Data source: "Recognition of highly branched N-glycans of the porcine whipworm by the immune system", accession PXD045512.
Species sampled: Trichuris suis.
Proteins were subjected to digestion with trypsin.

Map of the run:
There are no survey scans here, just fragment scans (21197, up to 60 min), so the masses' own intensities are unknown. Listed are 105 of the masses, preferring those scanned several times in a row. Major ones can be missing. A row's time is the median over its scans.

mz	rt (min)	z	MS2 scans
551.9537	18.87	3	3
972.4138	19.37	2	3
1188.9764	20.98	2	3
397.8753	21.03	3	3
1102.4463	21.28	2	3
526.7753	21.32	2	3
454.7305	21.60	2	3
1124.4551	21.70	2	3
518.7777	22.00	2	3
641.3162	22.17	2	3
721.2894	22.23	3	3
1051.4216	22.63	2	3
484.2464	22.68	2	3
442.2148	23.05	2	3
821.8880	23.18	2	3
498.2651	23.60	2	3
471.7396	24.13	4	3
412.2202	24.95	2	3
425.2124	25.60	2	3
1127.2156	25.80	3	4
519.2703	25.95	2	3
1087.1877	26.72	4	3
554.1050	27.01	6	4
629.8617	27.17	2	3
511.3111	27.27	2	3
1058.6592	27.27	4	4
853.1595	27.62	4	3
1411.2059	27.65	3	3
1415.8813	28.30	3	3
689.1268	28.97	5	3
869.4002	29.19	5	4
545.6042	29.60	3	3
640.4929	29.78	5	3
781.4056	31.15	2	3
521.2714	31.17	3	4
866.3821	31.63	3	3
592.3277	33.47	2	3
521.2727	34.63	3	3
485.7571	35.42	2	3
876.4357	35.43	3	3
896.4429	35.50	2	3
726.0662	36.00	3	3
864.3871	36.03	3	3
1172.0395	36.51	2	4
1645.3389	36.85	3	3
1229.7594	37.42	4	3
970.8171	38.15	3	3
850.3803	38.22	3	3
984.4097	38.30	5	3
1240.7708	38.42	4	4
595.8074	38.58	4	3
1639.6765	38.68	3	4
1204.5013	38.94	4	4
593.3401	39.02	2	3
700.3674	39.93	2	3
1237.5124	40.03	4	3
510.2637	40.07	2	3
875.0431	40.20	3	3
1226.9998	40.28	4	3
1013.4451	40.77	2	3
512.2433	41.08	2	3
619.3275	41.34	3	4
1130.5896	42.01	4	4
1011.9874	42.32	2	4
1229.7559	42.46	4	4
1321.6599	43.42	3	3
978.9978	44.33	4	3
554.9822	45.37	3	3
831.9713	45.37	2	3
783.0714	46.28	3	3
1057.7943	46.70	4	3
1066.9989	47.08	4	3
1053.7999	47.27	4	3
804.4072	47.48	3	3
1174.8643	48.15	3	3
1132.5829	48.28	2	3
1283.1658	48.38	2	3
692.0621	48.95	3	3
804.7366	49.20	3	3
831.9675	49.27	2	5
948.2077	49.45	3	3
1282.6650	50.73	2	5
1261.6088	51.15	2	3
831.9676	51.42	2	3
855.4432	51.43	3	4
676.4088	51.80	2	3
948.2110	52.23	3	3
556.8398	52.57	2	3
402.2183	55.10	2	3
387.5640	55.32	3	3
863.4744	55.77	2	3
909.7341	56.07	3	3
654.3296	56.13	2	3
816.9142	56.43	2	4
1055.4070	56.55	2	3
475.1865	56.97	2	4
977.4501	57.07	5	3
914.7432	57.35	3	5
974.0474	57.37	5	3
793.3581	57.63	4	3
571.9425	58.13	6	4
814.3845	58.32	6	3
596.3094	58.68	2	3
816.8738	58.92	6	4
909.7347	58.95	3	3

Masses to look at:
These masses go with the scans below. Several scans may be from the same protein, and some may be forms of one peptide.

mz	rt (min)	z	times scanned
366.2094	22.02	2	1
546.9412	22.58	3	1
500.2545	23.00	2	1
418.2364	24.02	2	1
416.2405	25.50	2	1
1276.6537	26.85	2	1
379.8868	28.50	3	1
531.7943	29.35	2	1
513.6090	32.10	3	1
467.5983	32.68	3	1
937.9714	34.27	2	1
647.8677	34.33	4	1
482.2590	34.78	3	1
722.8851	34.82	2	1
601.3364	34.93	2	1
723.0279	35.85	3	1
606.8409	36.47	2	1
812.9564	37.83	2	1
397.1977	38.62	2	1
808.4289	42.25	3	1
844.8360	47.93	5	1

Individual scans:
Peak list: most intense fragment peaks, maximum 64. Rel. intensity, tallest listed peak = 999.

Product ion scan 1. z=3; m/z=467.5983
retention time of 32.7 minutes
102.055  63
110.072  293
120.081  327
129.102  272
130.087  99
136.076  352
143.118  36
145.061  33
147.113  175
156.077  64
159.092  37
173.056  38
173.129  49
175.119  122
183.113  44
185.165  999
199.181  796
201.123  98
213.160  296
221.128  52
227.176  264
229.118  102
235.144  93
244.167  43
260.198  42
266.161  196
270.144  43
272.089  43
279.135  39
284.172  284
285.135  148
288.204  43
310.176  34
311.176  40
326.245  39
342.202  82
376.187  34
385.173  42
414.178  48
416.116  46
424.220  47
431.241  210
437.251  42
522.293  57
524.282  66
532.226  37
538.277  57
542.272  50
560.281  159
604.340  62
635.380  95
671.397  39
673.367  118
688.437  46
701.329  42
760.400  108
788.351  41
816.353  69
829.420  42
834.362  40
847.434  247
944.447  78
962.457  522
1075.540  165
Candidates:
1. VILLDSSLEFHK	99%
Protein: T-complex protein 1 subunit gamma (M514_26401, A0A085MW44)
Peak labels: y1+ (147.113); y2+ (284.172); y3+ (431.241); y4+ (560.281); y5+ (673.367); y6+ (760.400); y7+ (847.434); y7++ (424.220); y8+ (962.457); y9+ (1075.540); y9++ (538.277); b2+ (213.160); b3+ (326.245); y1-H2O+ (129.102); y1-NH3+ (130.087); y2-H2O+ (266.161); y4-H2O+ (542.272); y7-H2O+ (829.420); y8-H2O+ (944.447); a2+ (185.165); int SL-CO (173.129); int SL-H2O (183.113); int IL-CO (199.181); int SL (201.123); int IL (227.176); int LD (229.118); int FH (285.135); int LLD (342.202); int EFH (414.178); imm. E (102.055); imm. H (110.072); imm. F (120.081)

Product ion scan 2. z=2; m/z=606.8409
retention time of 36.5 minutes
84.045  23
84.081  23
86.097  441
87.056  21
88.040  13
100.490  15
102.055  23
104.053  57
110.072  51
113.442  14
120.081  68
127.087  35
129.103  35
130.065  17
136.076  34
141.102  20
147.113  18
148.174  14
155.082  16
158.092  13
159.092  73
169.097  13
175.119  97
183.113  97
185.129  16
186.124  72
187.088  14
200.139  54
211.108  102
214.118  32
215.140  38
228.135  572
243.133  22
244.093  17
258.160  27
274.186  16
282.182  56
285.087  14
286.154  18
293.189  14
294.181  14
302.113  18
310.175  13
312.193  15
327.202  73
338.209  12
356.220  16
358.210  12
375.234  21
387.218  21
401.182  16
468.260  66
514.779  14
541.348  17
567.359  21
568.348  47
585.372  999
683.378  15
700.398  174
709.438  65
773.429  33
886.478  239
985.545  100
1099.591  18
Candidates:
1. LNVWDPLTVR	99%
Protein: T-complex protein 1 subunit gamma (M514_26401, A0A085MW44)
Peak labels: y1+ (175.119); y2+ (274.186); y3+ (375.234); y5+ (585.372); y5++ (293.189); y6+ (700.398); y7+ (886.478); y8+ (985.545); y9+ (1099.591); b2+ (228.135); b3+ (327.202); y1-NH3+ (158.092); y3-NH3+ (358.210); y5-H2O+ (567.359); y5-NH3+ (568.348); y6-NH3+ (683.378); b2-NH3+ (211.108); b3-NH3+ (310.175); a2+ (200.139); int NV-CO (186.124); int NV (214.118); int LT (215.140); int VW-CO (258.160); int VW (286.154); int PLT-H2O (294.181); int WD (302.113); int PLT (312.193); int VWD (401.182); imm. L/I (86.097); imm. N (87.056); imm. D (88.040); imm. W (159.092)

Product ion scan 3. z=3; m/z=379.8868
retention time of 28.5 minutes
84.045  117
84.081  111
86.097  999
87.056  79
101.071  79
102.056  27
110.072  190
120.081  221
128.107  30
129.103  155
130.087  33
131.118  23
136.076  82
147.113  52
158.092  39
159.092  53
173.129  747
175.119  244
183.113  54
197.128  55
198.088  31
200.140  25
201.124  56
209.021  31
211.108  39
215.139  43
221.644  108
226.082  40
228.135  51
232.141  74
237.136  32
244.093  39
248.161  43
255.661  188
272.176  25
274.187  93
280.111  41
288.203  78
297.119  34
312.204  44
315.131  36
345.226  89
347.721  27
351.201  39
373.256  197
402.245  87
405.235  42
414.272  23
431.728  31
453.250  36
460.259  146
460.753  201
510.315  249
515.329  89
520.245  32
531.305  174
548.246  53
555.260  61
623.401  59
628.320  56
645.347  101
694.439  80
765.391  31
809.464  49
Candidates:
1. SLQDALHVVR	90%
Protein: T-complex protein 1 subunit gamma (M514_26401, A0A085MW44)
Peak labels: y1+ (175.119); y2+ (274.187); y3+ (373.256); y4+ (510.315); y4++ (255.661); y5+ (623.401); y5++ (312.204); y6+ (694.439); y6++ (347.721); y7+ (809.464); y7++ (405.235); b2+ (201.124); b7+ (765.391); y1-NH3+ (158.092); y8-H2O++ (460.259); y8-NH3++ (460.753); b2-H2O+ (183.113); a2+ (173.129); int HV (237.136); int QD (244.093); int QDA (315.131); imm. Q-NH3 (84.045); imm. L/I (86.097); imm. Q (101.071); imm. H (110.072)

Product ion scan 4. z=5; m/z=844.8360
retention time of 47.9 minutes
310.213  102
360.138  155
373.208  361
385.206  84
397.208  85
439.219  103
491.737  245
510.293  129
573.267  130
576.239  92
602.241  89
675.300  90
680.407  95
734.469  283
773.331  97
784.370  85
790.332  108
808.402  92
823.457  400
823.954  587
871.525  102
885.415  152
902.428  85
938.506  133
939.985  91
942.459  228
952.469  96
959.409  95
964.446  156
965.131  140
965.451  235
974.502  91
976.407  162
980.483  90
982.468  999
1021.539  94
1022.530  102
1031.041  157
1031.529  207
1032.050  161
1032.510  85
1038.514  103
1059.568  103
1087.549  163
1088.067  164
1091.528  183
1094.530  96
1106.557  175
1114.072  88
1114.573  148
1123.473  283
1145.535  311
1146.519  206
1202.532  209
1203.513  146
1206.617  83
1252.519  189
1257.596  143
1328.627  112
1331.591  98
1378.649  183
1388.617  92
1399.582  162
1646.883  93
Candidates:
1. TQDQETGDGTTSVIILAAEILN[Deamidated]ATEPFLTQGMHPVHIIR isolated at M+2	30%
2. TQDQETGDGTTSVIILAAEILNATEPFLTQ[Deamidated]GMHPVHIIR isolated at M+2	20%
3. TQDQETGDGTTSVIILAAEILNATEPFLTQGMHPVHIIR isolated at M+3	10%
Protein: T-complex protein 1 subunit gamma (M514_26401, A0A085MW44), if the peptide is right
Peak labels (top candidate): y6+ (734.469); y7+ (871.525); y9+ (1059.568); y14++ (823.457); y16++ (938.506); y18++ (1031.529); y19++ (1088.067); b5+ (602.241); y18-H2O++ (1022.530); y14++ iso1 (823.954)

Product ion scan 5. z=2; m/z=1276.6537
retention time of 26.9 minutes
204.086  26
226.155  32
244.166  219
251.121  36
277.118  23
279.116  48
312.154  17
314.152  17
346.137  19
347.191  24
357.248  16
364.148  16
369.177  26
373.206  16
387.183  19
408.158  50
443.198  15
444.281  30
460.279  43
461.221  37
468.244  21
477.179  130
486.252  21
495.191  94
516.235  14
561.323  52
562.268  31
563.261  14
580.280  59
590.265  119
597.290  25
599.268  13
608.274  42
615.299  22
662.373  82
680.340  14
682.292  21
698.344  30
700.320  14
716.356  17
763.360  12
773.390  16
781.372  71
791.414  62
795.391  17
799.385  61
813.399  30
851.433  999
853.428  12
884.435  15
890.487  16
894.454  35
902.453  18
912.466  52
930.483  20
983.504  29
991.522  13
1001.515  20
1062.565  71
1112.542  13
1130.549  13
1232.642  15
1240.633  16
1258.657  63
Candidates: no confident match

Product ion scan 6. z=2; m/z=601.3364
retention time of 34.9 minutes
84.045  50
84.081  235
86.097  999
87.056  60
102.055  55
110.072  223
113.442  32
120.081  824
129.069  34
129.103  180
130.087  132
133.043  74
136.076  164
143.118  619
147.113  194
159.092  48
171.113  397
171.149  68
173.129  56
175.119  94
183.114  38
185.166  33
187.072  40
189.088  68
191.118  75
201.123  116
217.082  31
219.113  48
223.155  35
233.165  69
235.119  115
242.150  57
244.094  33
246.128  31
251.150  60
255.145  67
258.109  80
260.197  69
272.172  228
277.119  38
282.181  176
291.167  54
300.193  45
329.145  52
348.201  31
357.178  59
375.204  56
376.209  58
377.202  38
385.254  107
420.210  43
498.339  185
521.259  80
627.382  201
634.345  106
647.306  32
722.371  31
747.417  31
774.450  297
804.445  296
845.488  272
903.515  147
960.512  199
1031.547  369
Candidates:
1. AVADAFEIIPR	90%
Protein: T-complex protein 1 subunit gamma (M514_26401, A0A085MW44)
Peak labels: y1+ (175.119); y2+ (272.172); y3+ (385.254); y4+ (498.339); y5+ (627.382); y6+ (774.450); y7+ (845.488); y8+ (960.512); y9+ (1031.547); b2+ (171.113); b3+ (242.150); b4+ (357.178); y2-NH3+ (255.145); a2+ (143.118); int AD (187.072); int AF-CO (191.118); int AF (219.113); int ADA (258.109); int FE (277.119); imm. E-H2O (84.045); imm. L/I (86.097); imm. E (102.055); imm. F (120.081)
Looks chimeric with: LSVVGILTEGSK, 2+, precursor 601.86. Ions: y1+ (147.113); b2+ (201.123); y3+ (291.167); b3+ (300.193); y4+ (420.210); y5+ (521.259); y6+ (634.345); y8+ (804.445); y9+ (903.515)

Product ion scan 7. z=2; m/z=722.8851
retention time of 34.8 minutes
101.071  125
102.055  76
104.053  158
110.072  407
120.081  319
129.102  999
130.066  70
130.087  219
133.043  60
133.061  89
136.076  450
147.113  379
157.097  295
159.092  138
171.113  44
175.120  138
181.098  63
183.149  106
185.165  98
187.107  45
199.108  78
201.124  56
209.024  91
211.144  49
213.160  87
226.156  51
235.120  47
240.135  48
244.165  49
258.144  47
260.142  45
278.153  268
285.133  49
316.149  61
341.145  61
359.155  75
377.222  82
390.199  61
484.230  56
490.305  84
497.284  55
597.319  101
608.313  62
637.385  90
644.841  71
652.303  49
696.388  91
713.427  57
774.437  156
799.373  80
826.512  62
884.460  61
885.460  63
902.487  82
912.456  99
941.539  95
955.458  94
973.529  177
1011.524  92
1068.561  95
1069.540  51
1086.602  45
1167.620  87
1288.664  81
Candidates:
1. GVSDLAQHFLVMK	99%
Protein: T-complex protein 1 subunit gamma (M514_26401, A0A085MW44)
Peak labels: y1+ (147.113); y2+ (278.153); y3+ (377.222); y4+ (490.305); y5+ (637.385); y6+ (774.437); y7+ (902.487); y8+ (973.529); y9+ (1086.602); y11+ (1288.664); y11++ (644.841); b2+ (157.097); b4+ (359.155); b9+ (955.458); b10+ (1068.561); b11+ (1167.620); y1-NH3+ (130.087); y2-H2O+ (260.142); y7-NH3+ (885.460); b4-H2O+ (341.145); a2+ (129.102); int LV-CO (185.165); int VS (187.107); int LV (213.160); int HF (285.133); int SDL (316.149); int AQHF (484.230); int HFLV (497.284); imm. Q (101.071); imm. M (104.053); imm. H (110.072); imm. F (120.081)

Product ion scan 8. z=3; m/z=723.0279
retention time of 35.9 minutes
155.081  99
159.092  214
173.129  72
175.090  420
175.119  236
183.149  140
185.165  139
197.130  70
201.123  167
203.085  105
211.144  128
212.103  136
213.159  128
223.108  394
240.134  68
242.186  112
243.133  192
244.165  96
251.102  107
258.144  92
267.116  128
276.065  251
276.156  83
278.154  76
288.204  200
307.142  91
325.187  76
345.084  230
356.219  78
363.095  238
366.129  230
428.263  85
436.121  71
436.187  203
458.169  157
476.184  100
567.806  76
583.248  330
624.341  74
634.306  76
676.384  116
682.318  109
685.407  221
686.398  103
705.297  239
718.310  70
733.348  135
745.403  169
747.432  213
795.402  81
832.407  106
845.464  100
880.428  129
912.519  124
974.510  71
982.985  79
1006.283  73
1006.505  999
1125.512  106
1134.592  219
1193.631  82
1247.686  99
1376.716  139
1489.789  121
Candidates:
1. AMC[Carbamidomethyl]DSIIELKPNLVFC[Carbamidomethyl]EK	99%
Protein: T-complex protein 1 subunit gamma (M514_26401, A0A085MW44)
Peak labels: y2+ (276.156); y3+ (436.187); y4+ (583.248); y5+ (682.318); y6+ (795.402); y8+ (1006.505); y9+ (1134.592); y9++ (567.806); y10+ (1247.686); y10++ (624.341); y11+ (1376.716); y12+ (1489.789); y12++ (745.403); y14++ (845.464); y16++ (982.985); b2+ (203.085); y2-H2O+ (258.144); a2+ (175.090); int PNL (325.187); int C[Carbamidomethyl]DS-H2O (345.084); int IIE (356.219); int C[Carbamidomethyl]DS (363.095)

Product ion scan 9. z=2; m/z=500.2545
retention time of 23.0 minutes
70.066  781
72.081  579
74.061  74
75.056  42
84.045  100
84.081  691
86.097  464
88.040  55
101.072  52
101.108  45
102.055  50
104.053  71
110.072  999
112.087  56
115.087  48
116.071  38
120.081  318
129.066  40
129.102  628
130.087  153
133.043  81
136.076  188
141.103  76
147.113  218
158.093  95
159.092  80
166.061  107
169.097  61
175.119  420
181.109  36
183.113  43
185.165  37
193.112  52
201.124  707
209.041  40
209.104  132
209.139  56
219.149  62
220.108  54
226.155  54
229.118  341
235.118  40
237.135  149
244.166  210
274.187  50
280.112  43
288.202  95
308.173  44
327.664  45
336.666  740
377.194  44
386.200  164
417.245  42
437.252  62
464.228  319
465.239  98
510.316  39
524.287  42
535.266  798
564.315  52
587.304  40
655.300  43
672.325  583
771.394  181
Candidates:
1. DIVHASMAR	99%
Protein: T-complex protein 1 subunit gamma (M514_26401, A0A085MW44)
Peak labels: y1+ (175.119); y3+ (377.194); y4+ (464.228); y5+ (535.266); y6+ (672.325); y6++ (336.666); y7+ (771.394); y7++ (386.200); b2+ (229.118); y1-NH3+ (158.093); y6-NH3+ (655.300); y6-H2O++ (327.664); a1+ (88.040); a2+ (201.124); int HA-CO (181.109); int HA (209.104); int VH-CO (209.139); int VH (237.135); int VHA (308.173); imm. V (72.081); imm. L/I (86.097); imm. M (104.053); imm. H (110.072); imm. R-NH3 (112.087)

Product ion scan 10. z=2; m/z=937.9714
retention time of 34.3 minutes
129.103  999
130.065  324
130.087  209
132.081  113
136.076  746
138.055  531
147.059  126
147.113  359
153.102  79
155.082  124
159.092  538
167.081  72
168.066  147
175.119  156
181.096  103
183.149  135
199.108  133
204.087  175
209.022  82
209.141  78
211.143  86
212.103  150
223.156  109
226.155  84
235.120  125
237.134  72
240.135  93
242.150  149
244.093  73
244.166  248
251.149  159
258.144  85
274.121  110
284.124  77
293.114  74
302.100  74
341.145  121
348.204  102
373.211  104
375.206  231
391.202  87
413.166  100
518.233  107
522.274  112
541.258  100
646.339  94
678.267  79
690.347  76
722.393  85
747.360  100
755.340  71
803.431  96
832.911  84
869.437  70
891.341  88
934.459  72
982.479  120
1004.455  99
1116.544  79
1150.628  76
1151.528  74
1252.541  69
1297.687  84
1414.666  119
Candidates:
1. IGDEYFTFVINDKDAK	65%
Protein: T-complex protein 1 subunit gamma (M514_26401, A0A085MW44), if the peptide is right
Peak labels: y1+ (147.113); y6+ (690.347); y7+ (803.431); y10+ (1150.628); y11+ (1297.687); b12+ (1414.666); y1-H2O+ (129.103); y1-NH3+ (130.087); b2-H2O+ (153.102); a3+ (258.144); imm. Y (136.076)

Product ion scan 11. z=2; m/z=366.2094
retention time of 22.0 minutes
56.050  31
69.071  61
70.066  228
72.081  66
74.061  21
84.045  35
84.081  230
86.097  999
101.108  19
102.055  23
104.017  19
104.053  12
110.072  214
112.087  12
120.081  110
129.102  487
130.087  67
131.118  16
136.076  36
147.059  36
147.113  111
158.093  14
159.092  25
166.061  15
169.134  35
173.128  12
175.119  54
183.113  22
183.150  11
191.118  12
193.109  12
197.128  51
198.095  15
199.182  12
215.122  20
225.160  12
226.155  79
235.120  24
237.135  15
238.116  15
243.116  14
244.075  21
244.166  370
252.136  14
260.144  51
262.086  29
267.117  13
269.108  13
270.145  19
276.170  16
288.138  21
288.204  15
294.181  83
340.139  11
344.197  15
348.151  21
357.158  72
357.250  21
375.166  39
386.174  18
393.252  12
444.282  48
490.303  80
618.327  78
Candidates: not identified

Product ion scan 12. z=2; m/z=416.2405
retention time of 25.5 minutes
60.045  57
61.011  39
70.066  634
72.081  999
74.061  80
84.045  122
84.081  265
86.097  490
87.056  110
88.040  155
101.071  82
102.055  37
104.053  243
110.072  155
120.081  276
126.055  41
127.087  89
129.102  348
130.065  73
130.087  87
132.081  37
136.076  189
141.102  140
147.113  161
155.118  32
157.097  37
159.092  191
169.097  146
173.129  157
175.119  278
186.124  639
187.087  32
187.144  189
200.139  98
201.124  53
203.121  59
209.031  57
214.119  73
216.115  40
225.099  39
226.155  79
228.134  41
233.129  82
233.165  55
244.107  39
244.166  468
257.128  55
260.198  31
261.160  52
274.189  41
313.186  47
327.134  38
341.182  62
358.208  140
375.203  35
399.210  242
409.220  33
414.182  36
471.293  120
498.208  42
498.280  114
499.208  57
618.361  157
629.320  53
Candidates:
1. NVFLNPK	85%
Protein: T-complex protein 1 subunit gamma (M514_26401, A0A085MW44)
Peak labels: y1+ (147.113); y2+ (244.166); y3+ (358.208); y4+ (471.293); y5+ (618.361); b2+ (214.119); y1-H2O+ (129.102); y1-NH3+ (130.087); y2-H2O+ (226.155); y3-NH3+ (341.182); a1+ (87.056); a2+ (186.124); int LN-CO (200.139); int LN (228.134); int FL-CO (233.165); int FL (261.160); int FLN (375.203); imm. P (70.066); imm. V (72.081); imm. K-NH3 (84.081); imm. L/I (86.097); imm. F (120.081)

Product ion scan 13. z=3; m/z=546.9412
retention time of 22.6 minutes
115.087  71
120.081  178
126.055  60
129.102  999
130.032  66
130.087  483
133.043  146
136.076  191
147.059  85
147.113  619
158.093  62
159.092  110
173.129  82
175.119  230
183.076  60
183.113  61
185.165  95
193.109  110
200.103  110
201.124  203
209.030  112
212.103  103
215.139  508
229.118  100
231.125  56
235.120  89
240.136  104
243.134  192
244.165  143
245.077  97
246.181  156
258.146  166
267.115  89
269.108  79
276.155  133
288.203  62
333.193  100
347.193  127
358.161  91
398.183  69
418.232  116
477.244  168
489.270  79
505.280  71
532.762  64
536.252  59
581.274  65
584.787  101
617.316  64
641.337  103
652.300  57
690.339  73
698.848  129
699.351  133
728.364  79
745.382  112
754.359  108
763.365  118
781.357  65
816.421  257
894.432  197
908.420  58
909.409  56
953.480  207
Candidates:
1. IEDLSQHAQQAAAEK	99%
Protein: NAC-A/B domain-containing protein (M513_13072, A0A085NQL4)
Peak labels: y1+ (147.113); y2+ (276.155); y3+ (347.193); y4+ (418.232); y5+ (489.270); y7+ (745.382); y8+ (816.421); y9+ (953.480); y9++ (477.244); y11++ (584.787); y12++ (641.337); y13++ (698.848); y14++ (763.365); b2+ (243.134); b3+ (358.161); b8+ (894.432); y1-H2O+ (129.102); y1-NH3+ (130.087); y2-H2O+ (258.146); y7-NH3+ (728.364); y10-NH3++ (532.762); y13-NH3++ (690.339); y14-H2O++ (754.359); a2+ (215.139); int LS-CO (173.129); int LS-H2O (183.113); int AQ (200.103); int LS (201.124); int DL (229.118); int ED (245.077); y13++ iso1 (699.351)

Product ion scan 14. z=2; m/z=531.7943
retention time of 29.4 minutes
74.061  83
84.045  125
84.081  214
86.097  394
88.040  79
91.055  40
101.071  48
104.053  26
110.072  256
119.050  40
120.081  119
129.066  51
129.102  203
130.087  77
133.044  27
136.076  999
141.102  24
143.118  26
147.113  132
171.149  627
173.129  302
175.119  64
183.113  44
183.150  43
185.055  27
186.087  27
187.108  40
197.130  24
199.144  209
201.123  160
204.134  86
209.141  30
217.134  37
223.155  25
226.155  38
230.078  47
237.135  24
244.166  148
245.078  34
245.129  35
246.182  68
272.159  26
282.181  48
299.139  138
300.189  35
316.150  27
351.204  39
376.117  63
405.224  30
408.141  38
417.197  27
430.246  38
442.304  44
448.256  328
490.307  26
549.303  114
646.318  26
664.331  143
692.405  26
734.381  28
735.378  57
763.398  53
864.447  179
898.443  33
Candidates:
1. VVTVDTPFGK	99%
Protein: T-complex protein 1 subunit gamma (M514_26401, A0A085MW44)
Peak labels: y1+ (147.113); y2+ (204.134); y3+ (351.204); y4+ (448.256); y5+ (549.303); y6+ (664.331); y7+ (763.398); y8+ (864.447); b2+ (199.144); b3+ (300.189); y1-H2O+ (129.102); y1-NH3+ (130.087); y2-NH3+ (187.108); y4-H2O+ (430.246); y6-H2O+ (646.318); b3-H2O+ (282.181); a2+ (171.149); int TVD (316.150); int TVDT (417.197); imm. T (74.061); imm. K-NH3 (84.081); imm. D (88.040); imm. F (120.081)

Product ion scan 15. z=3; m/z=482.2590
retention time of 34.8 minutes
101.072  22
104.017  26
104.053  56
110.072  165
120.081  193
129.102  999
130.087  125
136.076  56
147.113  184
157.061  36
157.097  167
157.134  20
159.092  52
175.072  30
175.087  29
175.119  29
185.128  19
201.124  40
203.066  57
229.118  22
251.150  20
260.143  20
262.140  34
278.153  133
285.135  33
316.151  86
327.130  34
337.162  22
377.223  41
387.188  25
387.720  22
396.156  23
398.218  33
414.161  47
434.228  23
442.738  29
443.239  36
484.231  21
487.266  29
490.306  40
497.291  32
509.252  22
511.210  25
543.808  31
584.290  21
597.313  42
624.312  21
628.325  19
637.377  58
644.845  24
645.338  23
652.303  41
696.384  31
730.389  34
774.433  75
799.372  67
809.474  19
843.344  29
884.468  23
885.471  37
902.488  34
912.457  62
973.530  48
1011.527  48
The same neutral mass as scan 7, at another charge and at about the same time. Shared peaks include scan 7's y2+, y3+, y4+, y5+, y6+, y7+, y8+ and y11++.
Candidates:
1. GVSDLAQHFLVMK	99%
Protein: T-complex protein 1 subunit gamma (M514_26401, A0A085MW44)
Peak labels: y1+ (147.113); y2+ (278.153); y3+ (377.223); y4+ (490.306); y5+ (637.377); y6+ (774.433); y6++ (387.720); y7+ (902.488); y8+ (973.530); y8++ (487.266); y9++ (543.808); y11++ (644.845); b2+ (157.097); y1-NH3+ (130.087); y2-H2O+ (260.143); y7-NH3+ (885.471); y7-NH3++ (443.239); a2+ (129.102); int LA-CO (157.134); int SD-CO (175.072); int LA (185.128); int DL-CO (201.124); int SD (203.066); int DL (229.118); int HF (285.135); int SDL (316.151); int AQH (337.162); int SDLA (387.188); int HFL (398.218); int AQHF (484.231); int HFLV (497.291); imm. Q (101.072); imm. M (104.053); imm. H (110.072); imm. F (120.081)

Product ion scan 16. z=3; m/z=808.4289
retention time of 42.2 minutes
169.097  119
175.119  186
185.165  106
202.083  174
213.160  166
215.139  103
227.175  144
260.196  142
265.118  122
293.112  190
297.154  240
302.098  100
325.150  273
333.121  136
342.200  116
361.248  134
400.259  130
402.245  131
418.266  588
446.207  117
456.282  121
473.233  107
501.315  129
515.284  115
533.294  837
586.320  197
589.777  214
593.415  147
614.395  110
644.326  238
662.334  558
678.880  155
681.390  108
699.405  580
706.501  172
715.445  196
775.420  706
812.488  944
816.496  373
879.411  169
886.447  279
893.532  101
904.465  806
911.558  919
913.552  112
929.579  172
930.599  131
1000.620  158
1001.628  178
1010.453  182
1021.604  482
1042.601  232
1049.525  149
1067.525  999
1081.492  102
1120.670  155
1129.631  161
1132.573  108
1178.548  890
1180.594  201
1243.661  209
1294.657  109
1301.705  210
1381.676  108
Candidates:
1. LGSK[Methyl]DELLRHEDVSIDVTLNR	20%
2. LGSKD[Methyl]ELLRHEDVSIDVTLNR	10%
3. SGGLLSFIRAFGLM[Oxidation]PEDGRLNR isolated at M+1	10%
Protein: Immunoglobulin I-set domain protein (M514_15843, A0A085NRP5), if the peptide is right
Peak labels (top candidate): y1+ (175.119); y3+ (402.245); b4+ (400.259); b5+ (515.284); b6+ (644.326)

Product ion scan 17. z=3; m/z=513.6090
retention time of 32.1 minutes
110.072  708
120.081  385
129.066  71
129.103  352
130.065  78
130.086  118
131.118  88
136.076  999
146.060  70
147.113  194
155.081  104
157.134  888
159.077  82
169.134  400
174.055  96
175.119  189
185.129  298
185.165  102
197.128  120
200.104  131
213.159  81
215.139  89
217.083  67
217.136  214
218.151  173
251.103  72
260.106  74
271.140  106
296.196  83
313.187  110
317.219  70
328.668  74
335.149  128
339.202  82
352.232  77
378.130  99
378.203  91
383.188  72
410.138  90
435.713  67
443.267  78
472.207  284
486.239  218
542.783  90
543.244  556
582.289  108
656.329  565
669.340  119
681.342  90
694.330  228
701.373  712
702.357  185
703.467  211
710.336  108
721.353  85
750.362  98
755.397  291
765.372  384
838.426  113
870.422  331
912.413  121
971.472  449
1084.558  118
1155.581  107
Candidates:
1. ALQAALTDVLAHC[Carbamidomethyl]R	99%
Protein: T-complex protein 1 subunit gamma (M514_26401, A0A085MW44)
Peak labels: y1+ (175.119); y2+ (335.149); y3+ (472.207); y4+ (543.244); y5+ (656.329); y5++ (328.668); y6+ (755.397); y6++ (378.203); y7+ (870.422); y7++ (435.713); y8+ (971.472); y8++ (486.239); y9+ (1084.558); y9++ (542.783); y10+ (1155.581); b2+ (185.129); b3+ (313.187); y12-NH3++ (669.340); a2+ (157.134); int VL-CO (185.165); int LT-H2O (197.128); int QA (200.104); int VL (213.159); int LT (215.139); int TD (217.083); int QAA (271.140); imm. H (110.072)

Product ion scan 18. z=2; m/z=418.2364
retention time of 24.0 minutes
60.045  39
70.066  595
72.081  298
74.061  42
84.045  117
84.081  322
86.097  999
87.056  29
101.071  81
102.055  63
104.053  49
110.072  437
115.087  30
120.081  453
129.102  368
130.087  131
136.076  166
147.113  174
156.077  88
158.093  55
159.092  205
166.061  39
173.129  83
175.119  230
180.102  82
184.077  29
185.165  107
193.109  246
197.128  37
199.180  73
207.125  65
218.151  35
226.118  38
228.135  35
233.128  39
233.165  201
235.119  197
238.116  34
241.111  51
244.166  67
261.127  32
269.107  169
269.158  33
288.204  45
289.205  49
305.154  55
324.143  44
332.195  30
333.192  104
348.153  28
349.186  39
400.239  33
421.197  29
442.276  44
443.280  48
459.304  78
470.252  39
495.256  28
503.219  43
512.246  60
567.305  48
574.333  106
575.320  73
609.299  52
Candidates:
1. LIPYSSR	35%
2. LLPYSSR	35%
Protein: Immunoglobulin I-set domain protein (M514_15843, A0A085NRP5), if the peptide is right
Peak labels (top candidate): y1+ (175.119); y3+ (349.186); y4+ (512.246); y5+ (609.299); y5++ (305.154); b5+ (574.333); y1-NH3+ (158.093); a2+ (199.180); imm. S (60.045); imm. P (70.066); imm. L/I (86.097); imm. Y (136.076)

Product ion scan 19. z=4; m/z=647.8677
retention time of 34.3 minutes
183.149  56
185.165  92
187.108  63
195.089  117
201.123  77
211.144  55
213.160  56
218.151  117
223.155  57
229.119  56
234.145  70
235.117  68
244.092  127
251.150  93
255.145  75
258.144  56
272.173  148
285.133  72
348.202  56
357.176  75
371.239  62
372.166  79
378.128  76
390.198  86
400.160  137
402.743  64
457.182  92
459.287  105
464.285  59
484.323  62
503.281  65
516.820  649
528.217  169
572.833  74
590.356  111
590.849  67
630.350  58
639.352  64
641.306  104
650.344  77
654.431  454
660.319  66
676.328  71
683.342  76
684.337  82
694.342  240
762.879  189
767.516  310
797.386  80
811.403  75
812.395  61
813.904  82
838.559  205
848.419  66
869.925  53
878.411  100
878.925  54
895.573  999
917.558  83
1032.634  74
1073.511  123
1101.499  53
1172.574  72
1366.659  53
Candidates: unidentified

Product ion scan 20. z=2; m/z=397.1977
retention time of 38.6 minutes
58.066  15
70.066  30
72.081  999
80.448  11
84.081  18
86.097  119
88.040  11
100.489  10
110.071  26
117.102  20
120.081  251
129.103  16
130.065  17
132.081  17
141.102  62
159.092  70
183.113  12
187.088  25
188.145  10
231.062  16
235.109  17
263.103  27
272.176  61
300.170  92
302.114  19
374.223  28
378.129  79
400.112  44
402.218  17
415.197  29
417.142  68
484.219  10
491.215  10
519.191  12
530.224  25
Candidates: no confident match

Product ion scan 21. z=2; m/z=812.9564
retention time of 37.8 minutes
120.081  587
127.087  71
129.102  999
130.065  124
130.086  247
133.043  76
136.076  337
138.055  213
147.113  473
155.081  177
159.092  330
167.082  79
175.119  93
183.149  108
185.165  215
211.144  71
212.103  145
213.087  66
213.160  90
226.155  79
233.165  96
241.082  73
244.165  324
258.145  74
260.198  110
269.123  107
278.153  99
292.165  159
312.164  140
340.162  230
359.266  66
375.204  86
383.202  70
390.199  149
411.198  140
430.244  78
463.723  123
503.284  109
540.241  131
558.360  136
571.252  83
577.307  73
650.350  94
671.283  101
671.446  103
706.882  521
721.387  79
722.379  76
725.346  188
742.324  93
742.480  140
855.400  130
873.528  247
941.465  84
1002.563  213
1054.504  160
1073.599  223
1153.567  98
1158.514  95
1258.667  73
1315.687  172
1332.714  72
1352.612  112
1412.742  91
Candidates:
1. VLPGGGAAEMALAQVIK	99%
Protein: T-complex protein 1 subunit gamma (M514_26401, A0A085MW44)
Peak labels: y1+ (147.113); y2+ (260.198); y3+ (359.266); y5+ (558.360); y6+ (671.446); y7+ (742.480); y8+ (873.528); y9+ (1002.563); y10+ (1073.599); y13+ (1258.667); y14+ (1315.687); y15+ (1412.742); y15++ (706.882); b2+ (213.160); y1-H2O+ (129.102); y1-NH3+ (130.086); a2+ (185.165); int PGG (212.103); int PGGG (269.123); int PGGGA (340.162); int PGGGAA (411.198)

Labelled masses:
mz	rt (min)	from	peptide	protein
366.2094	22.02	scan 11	unknown	-
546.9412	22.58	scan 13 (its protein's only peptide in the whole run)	IEDLSQHAQQAAAEK	NAC-A/B domain-containing protein (A0A085NQL4) (rests on one peptide)
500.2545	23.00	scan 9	DIVHASMAR	T-complex protein 1 subunit gamma (A0A085MW44)
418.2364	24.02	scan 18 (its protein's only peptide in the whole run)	LIPYSSR (only a guess)	Immunoglobulin I-set domain protein (A0A085NRP5), if the peptide is right (rests on one peptide)
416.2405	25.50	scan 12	NVFLNPK	T-complex protein 1 subunit gamma (A0A085MW44)
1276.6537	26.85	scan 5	unknown	-
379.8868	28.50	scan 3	SLQDALHVVR	T-complex protein 1 subunit gamma (A0A085MW44)
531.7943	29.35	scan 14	VVTVDTPFGK	T-complex protein 1 subunit gamma (A0A085MW44)
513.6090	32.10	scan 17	ALQAALTDVLAHC[Carbamidomethyl]R	T-complex protein 1 subunit gamma (A0A085MW44)
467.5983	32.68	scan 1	VILLDSSLEFHK	T-complex protein 1 subunit gamma (A0A085MW44)
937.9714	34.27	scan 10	IGDEYFTFVINDKDAK (uncertain)	T-complex protein 1 subunit gamma (A0A085MW44), if the peptide is right
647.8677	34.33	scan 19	unknown	-
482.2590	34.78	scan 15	GVSDLAQHFLVMK	T-complex protein 1 subunit gamma (A0A085MW44)
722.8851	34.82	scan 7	GVSDLAQHFLVMK	T-complex protein 1 subunit gamma (A0A085MW44)
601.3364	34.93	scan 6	AVADAFEIIPR	T-complex protein 1 subunit gamma (A0A085MW44)
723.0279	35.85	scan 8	AMC[Carbamidomethyl]DSIIELKPNLVFC[Carbamidomethyl]EK	T-complex protein 1 subunit gamma (A0A085MW44)
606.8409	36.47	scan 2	LNVWDPLTVR	T-complex protein 1 subunit gamma (A0A085MW44)
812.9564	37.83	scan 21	VLPGGGAAEMALAQVIK	T-complex protein 1 subunit gamma (A0A085MW44)
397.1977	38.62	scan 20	unknown	-
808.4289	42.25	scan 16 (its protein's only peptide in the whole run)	LGSK[Methyl]DELLRHEDVSIDVTLNR (only a guess)	Immunoglobulin I-set domain protein (A0A085NRP5), if the peptide is right (rests on one peptide)
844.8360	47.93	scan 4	TQDQETGDGTTSVIILAAEILN[Deamidated]ATEPFLTQGMHPVHIIR isolated at M+2 (only a guess)	T-complex protein 1 subunit gamma (A0A085MW44), if the peptide is right

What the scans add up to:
- Scans 1, 2, 3, 6, 7, 8, 9, 12, 14, 15, 17 and 21: 11 peptides of T-complex protein 1 subunit gamma (M514_26401, A0A085MW44). These scans cover residues 477-490, 535-544, 576-584, 591-602, 630-660, 743-776, 792-802 and 846-855 of its 1183 residues. Scans 4 and 10 may belong here too.